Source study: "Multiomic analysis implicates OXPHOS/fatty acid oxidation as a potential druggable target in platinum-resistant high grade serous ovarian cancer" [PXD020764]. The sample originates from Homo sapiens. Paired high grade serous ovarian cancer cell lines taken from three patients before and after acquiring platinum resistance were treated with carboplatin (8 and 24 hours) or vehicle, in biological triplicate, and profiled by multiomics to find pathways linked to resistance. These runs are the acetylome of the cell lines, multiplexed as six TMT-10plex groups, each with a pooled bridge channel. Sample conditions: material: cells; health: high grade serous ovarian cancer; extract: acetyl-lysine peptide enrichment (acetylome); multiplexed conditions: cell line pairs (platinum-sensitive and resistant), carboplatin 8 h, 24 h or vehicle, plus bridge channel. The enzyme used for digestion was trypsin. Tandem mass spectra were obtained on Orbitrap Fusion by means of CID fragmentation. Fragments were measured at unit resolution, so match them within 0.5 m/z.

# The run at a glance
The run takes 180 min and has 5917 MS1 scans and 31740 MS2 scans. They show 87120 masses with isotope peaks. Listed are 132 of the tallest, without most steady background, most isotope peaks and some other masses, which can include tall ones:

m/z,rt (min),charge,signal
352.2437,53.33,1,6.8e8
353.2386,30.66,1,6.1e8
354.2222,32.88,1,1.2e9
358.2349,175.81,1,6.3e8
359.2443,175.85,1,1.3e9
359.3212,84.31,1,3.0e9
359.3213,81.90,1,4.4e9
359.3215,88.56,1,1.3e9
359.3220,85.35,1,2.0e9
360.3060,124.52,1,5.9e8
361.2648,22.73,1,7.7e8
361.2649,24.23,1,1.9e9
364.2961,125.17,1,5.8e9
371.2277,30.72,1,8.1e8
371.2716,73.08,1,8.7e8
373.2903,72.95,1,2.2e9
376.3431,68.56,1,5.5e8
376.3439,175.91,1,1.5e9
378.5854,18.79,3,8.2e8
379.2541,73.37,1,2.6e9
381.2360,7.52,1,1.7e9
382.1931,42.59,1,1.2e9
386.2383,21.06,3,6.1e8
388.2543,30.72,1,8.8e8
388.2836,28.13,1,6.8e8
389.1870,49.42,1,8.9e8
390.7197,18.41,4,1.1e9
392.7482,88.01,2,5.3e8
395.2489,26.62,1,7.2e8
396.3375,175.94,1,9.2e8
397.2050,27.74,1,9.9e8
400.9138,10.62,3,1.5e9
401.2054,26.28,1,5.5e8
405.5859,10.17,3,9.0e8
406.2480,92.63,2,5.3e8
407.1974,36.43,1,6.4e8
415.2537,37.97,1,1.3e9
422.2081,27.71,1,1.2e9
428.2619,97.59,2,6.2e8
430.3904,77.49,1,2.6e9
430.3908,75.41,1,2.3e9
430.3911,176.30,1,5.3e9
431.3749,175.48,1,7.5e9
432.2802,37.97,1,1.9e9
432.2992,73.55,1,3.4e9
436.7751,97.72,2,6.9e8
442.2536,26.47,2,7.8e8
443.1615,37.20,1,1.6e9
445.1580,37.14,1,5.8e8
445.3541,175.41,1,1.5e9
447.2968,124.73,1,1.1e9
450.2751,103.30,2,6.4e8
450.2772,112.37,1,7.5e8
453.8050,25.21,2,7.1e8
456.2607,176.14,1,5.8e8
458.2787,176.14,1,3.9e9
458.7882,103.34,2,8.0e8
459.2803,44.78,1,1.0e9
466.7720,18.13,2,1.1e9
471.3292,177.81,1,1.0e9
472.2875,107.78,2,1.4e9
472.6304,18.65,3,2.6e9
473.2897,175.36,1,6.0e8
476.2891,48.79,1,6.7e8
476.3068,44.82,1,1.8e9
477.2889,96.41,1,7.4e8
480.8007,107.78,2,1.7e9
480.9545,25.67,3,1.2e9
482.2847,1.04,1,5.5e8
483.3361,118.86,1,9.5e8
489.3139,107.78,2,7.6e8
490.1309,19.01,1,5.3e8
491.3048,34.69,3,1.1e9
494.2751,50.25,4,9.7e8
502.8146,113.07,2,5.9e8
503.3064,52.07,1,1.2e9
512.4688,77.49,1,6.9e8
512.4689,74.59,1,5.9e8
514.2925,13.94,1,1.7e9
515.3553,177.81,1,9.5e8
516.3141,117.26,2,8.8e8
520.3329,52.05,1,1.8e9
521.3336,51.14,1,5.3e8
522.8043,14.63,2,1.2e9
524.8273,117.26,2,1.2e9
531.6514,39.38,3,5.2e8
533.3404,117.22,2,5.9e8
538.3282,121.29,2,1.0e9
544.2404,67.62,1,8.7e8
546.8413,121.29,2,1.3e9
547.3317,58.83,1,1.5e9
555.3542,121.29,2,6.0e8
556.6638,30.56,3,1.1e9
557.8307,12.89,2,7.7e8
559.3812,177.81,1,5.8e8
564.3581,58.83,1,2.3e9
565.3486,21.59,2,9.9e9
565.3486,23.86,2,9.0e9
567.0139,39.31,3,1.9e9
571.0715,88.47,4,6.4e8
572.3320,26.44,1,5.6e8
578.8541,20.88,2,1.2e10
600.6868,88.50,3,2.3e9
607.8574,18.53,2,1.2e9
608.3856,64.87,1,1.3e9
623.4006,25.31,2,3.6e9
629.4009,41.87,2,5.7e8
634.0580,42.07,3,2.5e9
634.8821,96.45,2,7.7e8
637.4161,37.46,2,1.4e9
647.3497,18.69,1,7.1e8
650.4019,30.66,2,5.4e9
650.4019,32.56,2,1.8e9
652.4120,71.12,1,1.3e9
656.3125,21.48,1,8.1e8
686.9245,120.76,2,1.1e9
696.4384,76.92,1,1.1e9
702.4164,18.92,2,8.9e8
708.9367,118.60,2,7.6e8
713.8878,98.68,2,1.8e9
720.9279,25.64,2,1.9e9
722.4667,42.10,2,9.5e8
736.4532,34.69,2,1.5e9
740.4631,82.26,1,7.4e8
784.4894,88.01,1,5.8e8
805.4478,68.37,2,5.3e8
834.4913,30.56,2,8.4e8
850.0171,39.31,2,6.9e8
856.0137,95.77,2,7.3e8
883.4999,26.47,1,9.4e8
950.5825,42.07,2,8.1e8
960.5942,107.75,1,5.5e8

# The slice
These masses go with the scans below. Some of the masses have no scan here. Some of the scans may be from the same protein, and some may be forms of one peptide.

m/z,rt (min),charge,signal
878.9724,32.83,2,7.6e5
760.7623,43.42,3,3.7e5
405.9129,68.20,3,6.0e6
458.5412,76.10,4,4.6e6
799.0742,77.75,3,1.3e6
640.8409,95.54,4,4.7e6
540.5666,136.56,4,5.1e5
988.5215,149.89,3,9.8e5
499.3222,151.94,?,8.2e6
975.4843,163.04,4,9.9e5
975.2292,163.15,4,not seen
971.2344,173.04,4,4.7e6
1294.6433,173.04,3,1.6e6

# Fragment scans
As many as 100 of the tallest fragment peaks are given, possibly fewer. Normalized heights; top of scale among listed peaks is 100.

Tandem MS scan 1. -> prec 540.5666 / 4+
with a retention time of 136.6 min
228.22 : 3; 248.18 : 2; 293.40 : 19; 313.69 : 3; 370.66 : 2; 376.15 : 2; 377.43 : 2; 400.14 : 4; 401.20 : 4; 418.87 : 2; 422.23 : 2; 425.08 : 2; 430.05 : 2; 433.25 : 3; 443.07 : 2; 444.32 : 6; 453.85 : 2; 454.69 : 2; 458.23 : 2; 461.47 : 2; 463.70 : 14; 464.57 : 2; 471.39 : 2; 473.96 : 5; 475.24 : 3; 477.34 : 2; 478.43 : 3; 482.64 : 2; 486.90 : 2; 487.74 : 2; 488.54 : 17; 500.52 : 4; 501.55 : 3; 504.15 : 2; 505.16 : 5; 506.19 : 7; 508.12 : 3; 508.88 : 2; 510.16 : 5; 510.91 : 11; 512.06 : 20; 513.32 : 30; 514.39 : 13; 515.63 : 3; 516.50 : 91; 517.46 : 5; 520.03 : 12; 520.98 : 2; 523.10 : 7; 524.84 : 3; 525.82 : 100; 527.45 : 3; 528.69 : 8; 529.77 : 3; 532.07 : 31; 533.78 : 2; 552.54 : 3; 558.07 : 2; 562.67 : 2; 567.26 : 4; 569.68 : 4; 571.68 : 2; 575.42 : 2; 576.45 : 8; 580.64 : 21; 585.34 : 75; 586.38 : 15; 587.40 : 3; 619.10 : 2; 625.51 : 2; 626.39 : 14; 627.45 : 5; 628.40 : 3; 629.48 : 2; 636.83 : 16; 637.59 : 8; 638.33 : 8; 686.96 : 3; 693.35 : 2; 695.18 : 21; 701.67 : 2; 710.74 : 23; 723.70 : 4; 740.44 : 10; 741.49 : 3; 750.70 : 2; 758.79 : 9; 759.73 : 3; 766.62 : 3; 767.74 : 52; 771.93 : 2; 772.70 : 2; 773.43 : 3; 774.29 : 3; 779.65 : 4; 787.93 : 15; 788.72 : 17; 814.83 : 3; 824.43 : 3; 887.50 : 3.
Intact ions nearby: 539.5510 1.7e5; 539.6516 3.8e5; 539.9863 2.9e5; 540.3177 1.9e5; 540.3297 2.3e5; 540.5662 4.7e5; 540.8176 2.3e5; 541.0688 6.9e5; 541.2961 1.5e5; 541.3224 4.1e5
What each peak is: 585.34 [y5+], 293.40 [y5++], 636.83 [y10++], 710.74 [y11++], 767.74 [y12++], 513.32 [b3+], 626.39 [b4+], 740.44 [b5+], 887.50 [b6+], 638.33 [b9++], 695.18 [b10++], 463.70 [b10+++], 787.93 [b11++], 525.82 [b11+++], 512.06 [y8++ or y12+++], 514.39 [b3+ M+1], 586.38 [y5+ M+1], 627.45 [b4+ M+1], 741.49 [b5+ M+1]
Putative peptide: (tmt)-GLLINFIHHNWPSLLR [high]
Protein: DNA topoisomerase 2-alpha (TOP2A, P11388)

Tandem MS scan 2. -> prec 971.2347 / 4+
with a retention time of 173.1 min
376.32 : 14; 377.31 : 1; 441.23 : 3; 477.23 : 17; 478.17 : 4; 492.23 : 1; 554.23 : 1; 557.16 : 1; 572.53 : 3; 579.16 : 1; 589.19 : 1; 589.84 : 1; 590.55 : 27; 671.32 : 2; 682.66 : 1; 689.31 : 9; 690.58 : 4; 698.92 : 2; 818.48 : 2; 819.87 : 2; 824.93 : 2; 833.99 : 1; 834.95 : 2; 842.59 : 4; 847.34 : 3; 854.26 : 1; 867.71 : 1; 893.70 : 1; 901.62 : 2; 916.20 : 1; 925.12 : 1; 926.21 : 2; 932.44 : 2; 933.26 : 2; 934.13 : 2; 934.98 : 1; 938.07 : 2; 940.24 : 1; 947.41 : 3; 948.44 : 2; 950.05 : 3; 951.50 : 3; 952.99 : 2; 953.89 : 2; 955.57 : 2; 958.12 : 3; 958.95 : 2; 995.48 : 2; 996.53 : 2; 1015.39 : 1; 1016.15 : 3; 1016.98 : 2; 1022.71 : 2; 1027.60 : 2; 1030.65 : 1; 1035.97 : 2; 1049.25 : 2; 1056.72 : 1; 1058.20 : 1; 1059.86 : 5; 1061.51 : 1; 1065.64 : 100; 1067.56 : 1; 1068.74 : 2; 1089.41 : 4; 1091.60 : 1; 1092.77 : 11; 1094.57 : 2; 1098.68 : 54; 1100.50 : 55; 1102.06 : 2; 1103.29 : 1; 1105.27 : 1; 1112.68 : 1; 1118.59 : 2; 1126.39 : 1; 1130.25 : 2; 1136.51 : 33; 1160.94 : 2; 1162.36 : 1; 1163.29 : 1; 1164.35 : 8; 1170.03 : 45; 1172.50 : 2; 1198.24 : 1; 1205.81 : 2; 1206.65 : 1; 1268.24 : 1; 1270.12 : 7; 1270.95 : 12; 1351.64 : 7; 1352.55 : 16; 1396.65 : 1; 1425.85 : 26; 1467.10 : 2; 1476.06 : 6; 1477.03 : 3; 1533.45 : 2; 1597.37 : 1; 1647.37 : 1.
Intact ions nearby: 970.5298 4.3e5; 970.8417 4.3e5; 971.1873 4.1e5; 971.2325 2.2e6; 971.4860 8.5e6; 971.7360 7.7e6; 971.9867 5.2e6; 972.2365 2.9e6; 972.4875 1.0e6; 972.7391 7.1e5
What each peak is: 376.32 [y1+], 477.23 [y2+], 590.55 [y3+], 842.59 [y12++], 1102.06 [y26+++], 1100.50 [b17++], 1205.81 [b19++], 1270.12 [b20++], 1351.64 [b21++], 572.53 [y3-H2O+], 689.31 [y4+ or b5-H2O+], 478.17 [y2+ M+1]
Putative peptide: (tmt)-FSDAGQPMSFVLEFHFEPNEYFTNEVLTK(tmt) [high]
Protein: Nucleosome assembly protein 1-like 1 (NAP1L1, P55209)

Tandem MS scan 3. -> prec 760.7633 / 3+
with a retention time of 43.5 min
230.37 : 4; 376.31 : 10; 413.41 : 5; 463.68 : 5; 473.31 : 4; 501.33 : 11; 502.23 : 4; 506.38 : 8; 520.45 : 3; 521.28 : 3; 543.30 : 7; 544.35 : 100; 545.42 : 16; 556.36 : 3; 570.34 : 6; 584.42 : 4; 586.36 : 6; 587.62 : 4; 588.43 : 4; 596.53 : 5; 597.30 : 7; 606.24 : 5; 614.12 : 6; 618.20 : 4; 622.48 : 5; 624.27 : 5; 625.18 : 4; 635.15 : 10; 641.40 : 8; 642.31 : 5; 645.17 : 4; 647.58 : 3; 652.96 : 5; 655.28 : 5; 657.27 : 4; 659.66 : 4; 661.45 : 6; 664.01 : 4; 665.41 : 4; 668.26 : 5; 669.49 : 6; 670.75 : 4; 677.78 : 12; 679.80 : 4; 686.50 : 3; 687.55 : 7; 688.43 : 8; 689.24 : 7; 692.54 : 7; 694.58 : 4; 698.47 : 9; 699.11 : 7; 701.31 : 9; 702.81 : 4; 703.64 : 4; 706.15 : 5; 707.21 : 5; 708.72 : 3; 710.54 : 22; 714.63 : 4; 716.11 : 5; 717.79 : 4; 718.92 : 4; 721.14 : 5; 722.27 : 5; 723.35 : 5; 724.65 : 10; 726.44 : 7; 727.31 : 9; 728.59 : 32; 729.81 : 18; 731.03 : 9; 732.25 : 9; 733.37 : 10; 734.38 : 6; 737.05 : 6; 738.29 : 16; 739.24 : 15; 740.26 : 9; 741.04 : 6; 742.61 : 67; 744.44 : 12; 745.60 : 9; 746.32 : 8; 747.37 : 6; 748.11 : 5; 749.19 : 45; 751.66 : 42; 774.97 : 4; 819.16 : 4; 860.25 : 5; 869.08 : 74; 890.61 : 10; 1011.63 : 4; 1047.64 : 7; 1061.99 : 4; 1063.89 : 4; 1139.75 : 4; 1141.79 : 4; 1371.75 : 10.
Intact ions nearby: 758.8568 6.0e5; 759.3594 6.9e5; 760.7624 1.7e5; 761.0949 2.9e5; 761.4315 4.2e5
What each peak is: 376.31 [y1+], 544.35 [y3+], 1141.79 [y8+], 890.61 [y15++], 501.33 [b2+], 669.49 [b4+], 1139.75 [b9+], 677.78 [b11++], 869.08 [b14++], 473.31 [a2+], 641.40 [y4-H2O+ or a4+], 502.23 [b2+ M+1], 545.42 [y3+ M+1]
Putative peptide: (tmt)-RDPALNSGVSQK(ac)PDPAK(tmt) [high]
Protein: DNA topoisomerase 2-alpha (TOP2A, P11388)

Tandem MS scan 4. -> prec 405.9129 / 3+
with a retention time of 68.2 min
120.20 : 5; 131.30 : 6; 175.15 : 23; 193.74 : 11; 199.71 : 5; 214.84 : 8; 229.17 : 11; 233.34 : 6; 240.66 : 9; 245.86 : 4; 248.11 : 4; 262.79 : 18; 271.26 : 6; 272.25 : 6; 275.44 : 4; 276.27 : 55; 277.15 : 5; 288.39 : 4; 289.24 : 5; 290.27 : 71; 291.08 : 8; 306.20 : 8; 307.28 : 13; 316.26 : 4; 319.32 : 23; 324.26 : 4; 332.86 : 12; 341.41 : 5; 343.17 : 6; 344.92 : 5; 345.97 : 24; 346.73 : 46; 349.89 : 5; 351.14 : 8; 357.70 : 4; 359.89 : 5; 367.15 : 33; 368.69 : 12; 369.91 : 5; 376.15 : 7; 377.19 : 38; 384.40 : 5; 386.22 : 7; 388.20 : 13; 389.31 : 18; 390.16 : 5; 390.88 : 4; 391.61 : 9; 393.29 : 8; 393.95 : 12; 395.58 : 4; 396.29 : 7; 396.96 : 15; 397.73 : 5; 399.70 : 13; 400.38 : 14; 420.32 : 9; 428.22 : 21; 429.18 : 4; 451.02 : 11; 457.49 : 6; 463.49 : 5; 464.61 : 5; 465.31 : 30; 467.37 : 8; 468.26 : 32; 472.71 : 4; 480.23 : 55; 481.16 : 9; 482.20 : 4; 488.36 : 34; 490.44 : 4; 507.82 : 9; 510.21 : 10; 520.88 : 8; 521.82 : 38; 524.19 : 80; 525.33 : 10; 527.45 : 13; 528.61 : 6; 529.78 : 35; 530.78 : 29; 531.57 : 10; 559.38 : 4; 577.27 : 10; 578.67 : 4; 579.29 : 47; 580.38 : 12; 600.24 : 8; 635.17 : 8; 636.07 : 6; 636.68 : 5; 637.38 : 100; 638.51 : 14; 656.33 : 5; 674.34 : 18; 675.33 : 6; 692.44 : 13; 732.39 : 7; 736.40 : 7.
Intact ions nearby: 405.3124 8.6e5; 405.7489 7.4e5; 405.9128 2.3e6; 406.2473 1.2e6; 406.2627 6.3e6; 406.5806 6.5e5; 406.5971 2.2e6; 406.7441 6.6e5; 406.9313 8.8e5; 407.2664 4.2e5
What each peak is: 175.15 [y1+], 306.20 [y2+], 377.19 [y3+], 524.19 [y4+], 262.79 [y4++], 637.38 [y5+], 319.32 [y5++], 736.40 [y6+], 368.69 [y6++], 367.15 [b1+], 480.23 [b2+], 240.66 [b2++], 579.29 [b3+], 290.27 [b3++], 692.44 [b4+], 346.73 [b4++], 420.32 [b5++], 481.16 [b2+ M+1], 525.33 [y4+ M+1], 580.38 [b3+ M+1], 638.51 [y5+ M+1]
Putative peptide: (tmt)-HIVIFAMR [high]
Protein: Histone-lysine N-methyltransferase 2A (KMT2A, Q03164)

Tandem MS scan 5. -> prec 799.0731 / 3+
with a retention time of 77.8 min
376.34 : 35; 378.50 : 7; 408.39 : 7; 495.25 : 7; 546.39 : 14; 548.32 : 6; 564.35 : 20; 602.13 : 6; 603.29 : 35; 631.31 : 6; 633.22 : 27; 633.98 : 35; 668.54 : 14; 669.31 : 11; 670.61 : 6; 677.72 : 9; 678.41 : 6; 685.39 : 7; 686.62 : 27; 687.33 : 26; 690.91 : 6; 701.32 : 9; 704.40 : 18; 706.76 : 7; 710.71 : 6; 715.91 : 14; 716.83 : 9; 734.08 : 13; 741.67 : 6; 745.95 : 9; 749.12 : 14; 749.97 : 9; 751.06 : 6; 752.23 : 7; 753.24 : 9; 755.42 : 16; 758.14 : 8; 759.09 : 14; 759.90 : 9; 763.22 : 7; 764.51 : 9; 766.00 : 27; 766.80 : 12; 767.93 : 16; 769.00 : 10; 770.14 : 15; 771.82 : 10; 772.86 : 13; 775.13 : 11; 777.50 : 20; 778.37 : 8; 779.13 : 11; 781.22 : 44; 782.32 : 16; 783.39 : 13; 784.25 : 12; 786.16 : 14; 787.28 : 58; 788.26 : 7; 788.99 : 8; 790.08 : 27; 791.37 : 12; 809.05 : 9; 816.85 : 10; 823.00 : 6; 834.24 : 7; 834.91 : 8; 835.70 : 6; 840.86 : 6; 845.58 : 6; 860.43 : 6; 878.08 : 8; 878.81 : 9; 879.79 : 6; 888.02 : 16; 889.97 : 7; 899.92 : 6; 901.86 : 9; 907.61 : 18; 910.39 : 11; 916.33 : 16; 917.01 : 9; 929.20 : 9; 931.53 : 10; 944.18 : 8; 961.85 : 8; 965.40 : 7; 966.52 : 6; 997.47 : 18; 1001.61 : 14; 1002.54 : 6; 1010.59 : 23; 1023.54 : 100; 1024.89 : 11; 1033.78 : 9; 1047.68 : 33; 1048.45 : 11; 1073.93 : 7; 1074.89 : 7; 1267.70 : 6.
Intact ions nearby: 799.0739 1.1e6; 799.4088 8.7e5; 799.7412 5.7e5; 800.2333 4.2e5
What each peak is: 376.34 [y1+], 546.39 [y2+], 603.29 [y3+], 704.40 [y4+], 791.37 [y5+], 965.40 [y7+], 910.39 [b6+], 1023.54 [b7+], 1267.70 [b9+], 715.91 [b10++], 1010.59 [b16++], 860.43 [y6-H2O+]
Putative peptide: (tmt)-SYGEEDIPFYSSSTGK(ac)K(tmt) [high]
Protein: Histone-lysine N-methyltransferase 2A (KMT2A, Q03164)

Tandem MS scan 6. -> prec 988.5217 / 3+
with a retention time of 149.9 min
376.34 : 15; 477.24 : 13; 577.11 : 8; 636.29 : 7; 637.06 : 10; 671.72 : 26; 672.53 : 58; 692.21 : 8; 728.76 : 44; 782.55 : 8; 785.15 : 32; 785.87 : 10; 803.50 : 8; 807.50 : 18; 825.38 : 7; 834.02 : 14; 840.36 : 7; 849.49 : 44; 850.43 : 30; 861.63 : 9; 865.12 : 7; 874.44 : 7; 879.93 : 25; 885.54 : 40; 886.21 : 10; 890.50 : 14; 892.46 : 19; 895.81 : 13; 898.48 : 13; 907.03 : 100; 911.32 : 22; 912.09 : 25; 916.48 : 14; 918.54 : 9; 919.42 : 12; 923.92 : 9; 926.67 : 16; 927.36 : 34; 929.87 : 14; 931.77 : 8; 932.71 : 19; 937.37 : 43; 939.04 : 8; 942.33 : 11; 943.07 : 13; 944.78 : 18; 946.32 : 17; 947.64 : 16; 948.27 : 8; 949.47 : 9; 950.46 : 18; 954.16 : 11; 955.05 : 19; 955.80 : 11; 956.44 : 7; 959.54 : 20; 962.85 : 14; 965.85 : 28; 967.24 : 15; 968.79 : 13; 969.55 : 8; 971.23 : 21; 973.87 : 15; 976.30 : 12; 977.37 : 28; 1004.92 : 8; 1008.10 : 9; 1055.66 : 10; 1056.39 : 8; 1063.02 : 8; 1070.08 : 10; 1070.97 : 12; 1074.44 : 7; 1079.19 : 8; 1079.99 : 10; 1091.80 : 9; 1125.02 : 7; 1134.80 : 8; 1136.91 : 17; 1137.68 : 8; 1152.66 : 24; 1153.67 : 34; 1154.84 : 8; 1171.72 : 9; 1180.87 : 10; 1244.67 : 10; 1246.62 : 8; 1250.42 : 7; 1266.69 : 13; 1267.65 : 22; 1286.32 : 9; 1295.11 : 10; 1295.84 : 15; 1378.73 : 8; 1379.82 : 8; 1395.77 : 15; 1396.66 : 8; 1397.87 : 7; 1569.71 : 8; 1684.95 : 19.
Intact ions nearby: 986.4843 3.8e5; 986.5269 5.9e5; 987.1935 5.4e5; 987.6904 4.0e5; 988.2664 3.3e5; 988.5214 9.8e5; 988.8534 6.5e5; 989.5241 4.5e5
What each peak is: 376.34 [y1+], 477.24 [y2+], 807.50 [y5+], 1055.66 [y7+], 1152.66 [y8+], 1266.69 [y9+], 1395.77 [y10+], 874.44 [y20+++], 911.32 [b5+], 636.29 [b8++], 728.76 [b10++], 785.15 [b11++], 849.49 [b12++], 955.05 [b14++], 1079.19 [b16++], 1136.91 [b17++], 1295.11 [b20++], 1378.73 [y10-NH3+], 840.36 [b12-H2O++], 1070.08 [b16-H2O++], 1379.82 [y10-NH3+ M+1], 1396.66 [y10+ M+1]
Putative peptide: (tmt)-NHMWIFVNALIENPTFDSQTK(tmt) [high]
Protein: DNA topoisomerase 2-alpha (TOP2A, P11388)

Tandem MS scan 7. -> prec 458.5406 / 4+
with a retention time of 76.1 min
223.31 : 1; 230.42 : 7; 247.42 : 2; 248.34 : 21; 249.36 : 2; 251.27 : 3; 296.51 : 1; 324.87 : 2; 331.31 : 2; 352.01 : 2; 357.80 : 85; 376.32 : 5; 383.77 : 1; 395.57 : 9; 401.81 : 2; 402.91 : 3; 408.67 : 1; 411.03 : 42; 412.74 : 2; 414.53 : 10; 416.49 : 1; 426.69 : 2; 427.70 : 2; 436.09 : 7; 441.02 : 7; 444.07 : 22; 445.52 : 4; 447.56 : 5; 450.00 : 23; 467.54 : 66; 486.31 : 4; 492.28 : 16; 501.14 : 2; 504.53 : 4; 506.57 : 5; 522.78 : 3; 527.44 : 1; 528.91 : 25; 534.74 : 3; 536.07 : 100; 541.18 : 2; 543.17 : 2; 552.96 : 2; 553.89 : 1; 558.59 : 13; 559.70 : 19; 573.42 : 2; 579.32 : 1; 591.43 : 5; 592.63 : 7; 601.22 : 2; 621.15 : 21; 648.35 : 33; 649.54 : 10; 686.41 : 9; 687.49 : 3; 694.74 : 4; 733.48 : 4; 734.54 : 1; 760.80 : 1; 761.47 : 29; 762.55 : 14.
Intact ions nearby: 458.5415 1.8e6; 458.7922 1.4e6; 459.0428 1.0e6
What each peak is: 376.32 [y1+], 733.48 [y2+], 467.54 [y4++], 536.07 [y5++], 357.80 [y5+++], 621.15 [y6++], 414.53 [y6+++], 694.74 [y7++], 444.07 [b2+], 591.43 [b3+], 761.47 [b4+], 450.00 [b5++], 573.42 [b3-H2O+], 734.54 [y2+ M+1], 762.55 [b4+ M+1]
Putative peptide: (tmt)-DVFK(ac)HTVK(tmt)K(tmt) [high]
Protein: Olfactory receptor 6C74 (OR6C74, A6NCV1)

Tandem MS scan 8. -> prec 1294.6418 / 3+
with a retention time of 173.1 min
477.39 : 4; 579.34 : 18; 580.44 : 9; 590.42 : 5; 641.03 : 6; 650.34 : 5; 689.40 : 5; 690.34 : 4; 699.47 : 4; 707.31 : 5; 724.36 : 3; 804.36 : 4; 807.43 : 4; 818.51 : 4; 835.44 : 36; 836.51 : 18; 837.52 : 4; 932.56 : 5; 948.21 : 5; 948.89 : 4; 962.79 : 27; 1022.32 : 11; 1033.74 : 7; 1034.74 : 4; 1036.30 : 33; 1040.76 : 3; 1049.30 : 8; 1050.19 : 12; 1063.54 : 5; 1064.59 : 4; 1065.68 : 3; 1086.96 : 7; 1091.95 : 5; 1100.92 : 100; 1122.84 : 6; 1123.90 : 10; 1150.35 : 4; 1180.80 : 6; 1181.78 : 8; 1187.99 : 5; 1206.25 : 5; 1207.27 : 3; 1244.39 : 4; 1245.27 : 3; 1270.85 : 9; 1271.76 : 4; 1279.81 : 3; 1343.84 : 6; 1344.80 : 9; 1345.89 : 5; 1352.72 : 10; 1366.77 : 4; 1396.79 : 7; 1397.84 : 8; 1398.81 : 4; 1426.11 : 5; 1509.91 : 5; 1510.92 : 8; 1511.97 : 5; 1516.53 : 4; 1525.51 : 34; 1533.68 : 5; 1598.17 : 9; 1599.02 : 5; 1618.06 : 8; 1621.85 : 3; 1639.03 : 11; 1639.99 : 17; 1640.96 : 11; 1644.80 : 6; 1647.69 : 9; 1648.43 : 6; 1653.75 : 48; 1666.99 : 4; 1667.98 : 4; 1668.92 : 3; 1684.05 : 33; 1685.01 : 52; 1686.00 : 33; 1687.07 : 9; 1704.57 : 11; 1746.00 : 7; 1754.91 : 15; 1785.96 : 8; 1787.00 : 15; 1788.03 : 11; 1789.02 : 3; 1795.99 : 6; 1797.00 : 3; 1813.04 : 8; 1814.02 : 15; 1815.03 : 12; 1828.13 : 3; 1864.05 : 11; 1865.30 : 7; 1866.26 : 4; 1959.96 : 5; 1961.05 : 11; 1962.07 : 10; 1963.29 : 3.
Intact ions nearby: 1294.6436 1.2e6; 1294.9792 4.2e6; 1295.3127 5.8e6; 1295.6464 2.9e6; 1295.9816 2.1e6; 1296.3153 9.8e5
What each peak is: 477.39 [y2+], 590.42 [y3+], 1033.74 [y7+], 1180.80 [y8+], 1343.84 [y9+], 1684.05 [y12+], 1813.04 [y13+], 1959.96 [y14+], 1049.30 [y15++], 1122.84 [y16++], 1366.77 [y20++], 579.34 [b3+], 650.34 [b4+], 707.31 [b5+], 835.44 [b6+], 1063.54 [b8+], 1396.79 [b11+], 1509.91 [b12+], 1639.03 [b13+], 1785.96 [b14+], 1666.99 [y12-NH3+], 1795.99 [y13-NH3+], 1621.85 [b13-NH3+], 580.44 [b3+ M+1], 836.51 [b6+ M+1], 1034.74 [y7+ M+1], 1064.59 [b8+ M+1], 1667.98 [y12-NH3+ M+1], 1797.00 [y13-NH3+ M+1]
Putative peptide: (tmt)-FSDAGQPMSFVLEFHFEPNEYFTNEVLTK(tmt) [high]
Protein: Nucleosome assembly protein 1-like 1 (NAP1L1, P55209)

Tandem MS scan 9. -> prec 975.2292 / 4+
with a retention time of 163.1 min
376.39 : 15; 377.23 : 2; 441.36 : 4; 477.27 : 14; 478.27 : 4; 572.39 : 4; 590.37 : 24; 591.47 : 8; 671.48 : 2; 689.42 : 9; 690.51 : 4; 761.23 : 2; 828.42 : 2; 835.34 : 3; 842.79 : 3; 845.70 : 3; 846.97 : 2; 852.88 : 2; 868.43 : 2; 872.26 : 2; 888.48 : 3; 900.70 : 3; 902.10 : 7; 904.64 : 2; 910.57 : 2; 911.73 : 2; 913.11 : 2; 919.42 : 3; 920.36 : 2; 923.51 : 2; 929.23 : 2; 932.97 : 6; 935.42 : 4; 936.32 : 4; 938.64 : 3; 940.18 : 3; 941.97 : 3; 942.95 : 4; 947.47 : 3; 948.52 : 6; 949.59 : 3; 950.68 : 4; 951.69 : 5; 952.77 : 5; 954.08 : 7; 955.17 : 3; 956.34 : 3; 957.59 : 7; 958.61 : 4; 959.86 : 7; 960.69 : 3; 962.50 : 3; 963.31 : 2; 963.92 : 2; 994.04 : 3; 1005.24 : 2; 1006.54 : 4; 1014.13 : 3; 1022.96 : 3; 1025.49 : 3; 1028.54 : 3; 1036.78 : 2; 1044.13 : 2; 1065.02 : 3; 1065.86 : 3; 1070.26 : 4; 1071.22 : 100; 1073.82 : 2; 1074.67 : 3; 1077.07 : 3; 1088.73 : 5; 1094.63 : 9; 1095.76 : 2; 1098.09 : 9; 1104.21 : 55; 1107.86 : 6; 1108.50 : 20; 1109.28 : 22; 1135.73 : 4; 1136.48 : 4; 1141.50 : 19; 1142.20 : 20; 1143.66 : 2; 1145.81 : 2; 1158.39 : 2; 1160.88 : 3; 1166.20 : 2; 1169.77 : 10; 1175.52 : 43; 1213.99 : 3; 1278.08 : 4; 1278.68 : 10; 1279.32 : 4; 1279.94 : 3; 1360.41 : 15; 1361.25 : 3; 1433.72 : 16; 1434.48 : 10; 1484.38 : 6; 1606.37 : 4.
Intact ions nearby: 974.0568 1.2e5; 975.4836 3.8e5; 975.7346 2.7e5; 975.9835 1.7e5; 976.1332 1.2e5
Compared with scan 2, the neutral mass is about 15.98 Da heavier. The peaks in common include that scan's y1+, y2+ and y3+. Moved by the same mass, divided by the ion's charge: scan 2's b17++ to 1108.50.
What each peak is: 376.39 [y1+], 477.27 [y2+], 590.37 [y3+], 689.42 [y4+], 835.34 [b6+], 1108.50 [b17++], 572.39 [y3-H2O+], 671.48 [y4-H2O+], 478.27 [y2+ M+1], 591.47 [y3+ M+1], 690.51 [y4+ M+1]
Putative peptide: (tmt)-FSDAGQPM(ox)SFVLEFHFEPNEYFTNEVLTK(tmt) [fairly high]
Protein: Nucleosome assembly protein 1-like 1 (NAP1L1, P55209)

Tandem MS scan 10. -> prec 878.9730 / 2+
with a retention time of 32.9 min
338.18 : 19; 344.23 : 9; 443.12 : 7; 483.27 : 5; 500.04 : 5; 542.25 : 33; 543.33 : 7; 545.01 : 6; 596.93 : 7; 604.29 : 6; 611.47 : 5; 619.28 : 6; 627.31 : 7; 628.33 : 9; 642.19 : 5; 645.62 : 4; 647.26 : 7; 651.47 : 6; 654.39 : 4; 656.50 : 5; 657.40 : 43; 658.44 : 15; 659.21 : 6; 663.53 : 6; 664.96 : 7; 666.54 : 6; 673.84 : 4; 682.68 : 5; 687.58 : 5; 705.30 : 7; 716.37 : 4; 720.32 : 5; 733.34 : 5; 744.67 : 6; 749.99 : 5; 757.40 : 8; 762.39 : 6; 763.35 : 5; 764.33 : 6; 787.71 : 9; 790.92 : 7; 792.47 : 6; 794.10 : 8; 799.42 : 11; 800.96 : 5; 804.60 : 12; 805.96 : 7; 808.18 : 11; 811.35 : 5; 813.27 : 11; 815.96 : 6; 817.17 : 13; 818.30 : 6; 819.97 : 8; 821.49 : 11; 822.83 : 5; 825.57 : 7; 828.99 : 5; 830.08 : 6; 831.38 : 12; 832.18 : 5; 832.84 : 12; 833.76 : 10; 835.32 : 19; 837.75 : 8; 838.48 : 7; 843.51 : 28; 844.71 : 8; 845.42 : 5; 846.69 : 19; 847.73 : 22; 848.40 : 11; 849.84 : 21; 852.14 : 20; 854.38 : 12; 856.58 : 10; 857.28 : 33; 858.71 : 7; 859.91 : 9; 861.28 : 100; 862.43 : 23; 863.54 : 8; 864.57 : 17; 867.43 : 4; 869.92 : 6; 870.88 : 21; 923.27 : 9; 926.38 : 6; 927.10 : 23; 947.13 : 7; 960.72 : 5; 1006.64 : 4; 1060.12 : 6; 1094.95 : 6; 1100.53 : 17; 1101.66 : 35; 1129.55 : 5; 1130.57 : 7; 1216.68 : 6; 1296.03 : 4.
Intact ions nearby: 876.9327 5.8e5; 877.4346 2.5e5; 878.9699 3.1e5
What each peak is: 628.33 [y6+], 926.38 [y8+], 1100.53 [y10+], 344.23 [b1+], 443.12 [b2+], 542.25 [b3+], 657.40 [b4+], 831.38 [b6+], 1129.55 [b8+], 813.27 [b6-H2O+], 716.37 [a5+], 543.33 [b3+ M+1], 658.44 [b4+ M+1], 832.18 [b6+ M+1]
Putative peptide: (tmt)-NVVDSSQK(ac)PTPSAR [fairly high]
Protein: Histone-lysine N-methyltransferase 2A (KMT2A, Q03164)

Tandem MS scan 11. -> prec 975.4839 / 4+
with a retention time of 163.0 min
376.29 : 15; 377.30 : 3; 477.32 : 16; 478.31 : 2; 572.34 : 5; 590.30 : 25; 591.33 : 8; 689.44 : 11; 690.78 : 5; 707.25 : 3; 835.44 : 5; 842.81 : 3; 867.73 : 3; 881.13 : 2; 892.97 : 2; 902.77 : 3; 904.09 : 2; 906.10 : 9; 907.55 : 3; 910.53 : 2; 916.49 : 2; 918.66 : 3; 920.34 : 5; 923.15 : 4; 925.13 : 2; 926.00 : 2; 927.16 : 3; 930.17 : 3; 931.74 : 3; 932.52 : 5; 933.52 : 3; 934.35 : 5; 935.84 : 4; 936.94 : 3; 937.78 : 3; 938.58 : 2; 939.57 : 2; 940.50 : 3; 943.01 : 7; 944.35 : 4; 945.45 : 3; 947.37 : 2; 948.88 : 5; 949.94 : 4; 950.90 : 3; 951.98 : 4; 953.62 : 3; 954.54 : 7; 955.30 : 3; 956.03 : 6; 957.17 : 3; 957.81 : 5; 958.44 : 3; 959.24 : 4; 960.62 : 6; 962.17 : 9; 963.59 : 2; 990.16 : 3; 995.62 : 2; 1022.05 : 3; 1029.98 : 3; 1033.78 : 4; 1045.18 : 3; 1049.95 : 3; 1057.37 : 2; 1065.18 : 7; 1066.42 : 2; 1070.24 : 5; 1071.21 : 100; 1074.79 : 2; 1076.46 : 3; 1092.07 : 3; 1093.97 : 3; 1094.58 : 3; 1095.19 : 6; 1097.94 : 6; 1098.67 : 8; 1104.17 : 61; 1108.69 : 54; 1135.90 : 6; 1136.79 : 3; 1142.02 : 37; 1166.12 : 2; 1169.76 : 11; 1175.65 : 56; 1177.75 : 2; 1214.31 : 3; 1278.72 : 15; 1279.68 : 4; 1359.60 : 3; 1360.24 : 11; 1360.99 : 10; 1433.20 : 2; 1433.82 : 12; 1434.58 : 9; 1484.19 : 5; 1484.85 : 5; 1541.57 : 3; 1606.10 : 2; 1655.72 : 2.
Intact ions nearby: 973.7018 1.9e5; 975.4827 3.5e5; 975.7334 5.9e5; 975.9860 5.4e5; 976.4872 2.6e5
What each peak is: 376.29 [y1+], 477.32 [y2+], 590.30 [y3+], 689.44 [y4+], 707.25 [b5+], 835.44 [b6+], 1433.20 [b22++], 572.34 [y3-H2O+], 478.31 [y2+ M+1], 591.33 [y3+ M+1]
Putative peptide: (tmt)-FSDAGQPM(ox)SFVLEFHFEPNEYFTNEVLTK(tmt) as its M+1 isotope [low]; (tmt)-FSDAGQPM(ox)SFVLEFHFEPN(deam)EYFTNEVLTK(tmt) [very low]; (tmt)-FSDAGQ(deam)PM(ox)SFVLEFHFEPNEYFTNEVLTK(tmt) [very low]
Protein: Nucleosome assembly protein 1-like 1 (NAP1L1, P55209), if the peptide is right

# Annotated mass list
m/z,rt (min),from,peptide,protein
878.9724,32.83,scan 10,(tmt)-NVVDSSQK(ac)PTPSAR,KMT2A
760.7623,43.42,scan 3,(tmt)-RDPALNSGVSQK(ac)PDPAK(tmt),TOP2A
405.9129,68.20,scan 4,(tmt)-HIVIFAMR,KMT2A
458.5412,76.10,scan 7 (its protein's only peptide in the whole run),(tmt)-DVFK(ac)HTVK(tmt)K(tmt),OR6C74 (rests on one peptide)
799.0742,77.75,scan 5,(tmt)-SYGEEDIPFYSSSTGK(ac)K(tmt),KMT2A
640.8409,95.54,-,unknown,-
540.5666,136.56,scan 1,(tmt)-GLLINFIHHNWPSLLR,TOP2A
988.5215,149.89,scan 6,(tmt)-NHMWIFVNALIENPTFDSQTK(tmt),TOP2A
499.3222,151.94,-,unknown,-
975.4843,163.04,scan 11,(tmt)-FSDAGQPM(ox)SFVLEFHFEPNEYFTNEVLTK(tmt) as its M+1 isotope (only a guess),"NAP1L1, if the peptide is right"
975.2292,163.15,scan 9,(tmt)-FSDAGQPM(ox)SFVLEFHFEPNEYFTNEVLTK(tmt),NAP1L1
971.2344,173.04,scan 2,(tmt)-FSDAGQPMSFVLEFHFEPNEYFTNEVLTK(tmt),NAP1L1
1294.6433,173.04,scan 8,(tmt)-FSDAGQPMSFVLEFHFEPNEYFTNEVLTK(tmt),NAP1L1

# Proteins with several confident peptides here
- Scans 1, 3 and 6: 3 peptides of DNA topoisomerase 2-alpha (TOP2A, P11388). These scans cover residues 358-378, 551-566 and 1443-1459 of its 1531 residues.
- Scans 4, 5 and 10: 3 peptides of Histone-lysine N-methyltransferase 2A (KMT2A, Q03164). These scans cover residues 1236-1249, 2639-2655 and 3925-3932 of its 3969 residues.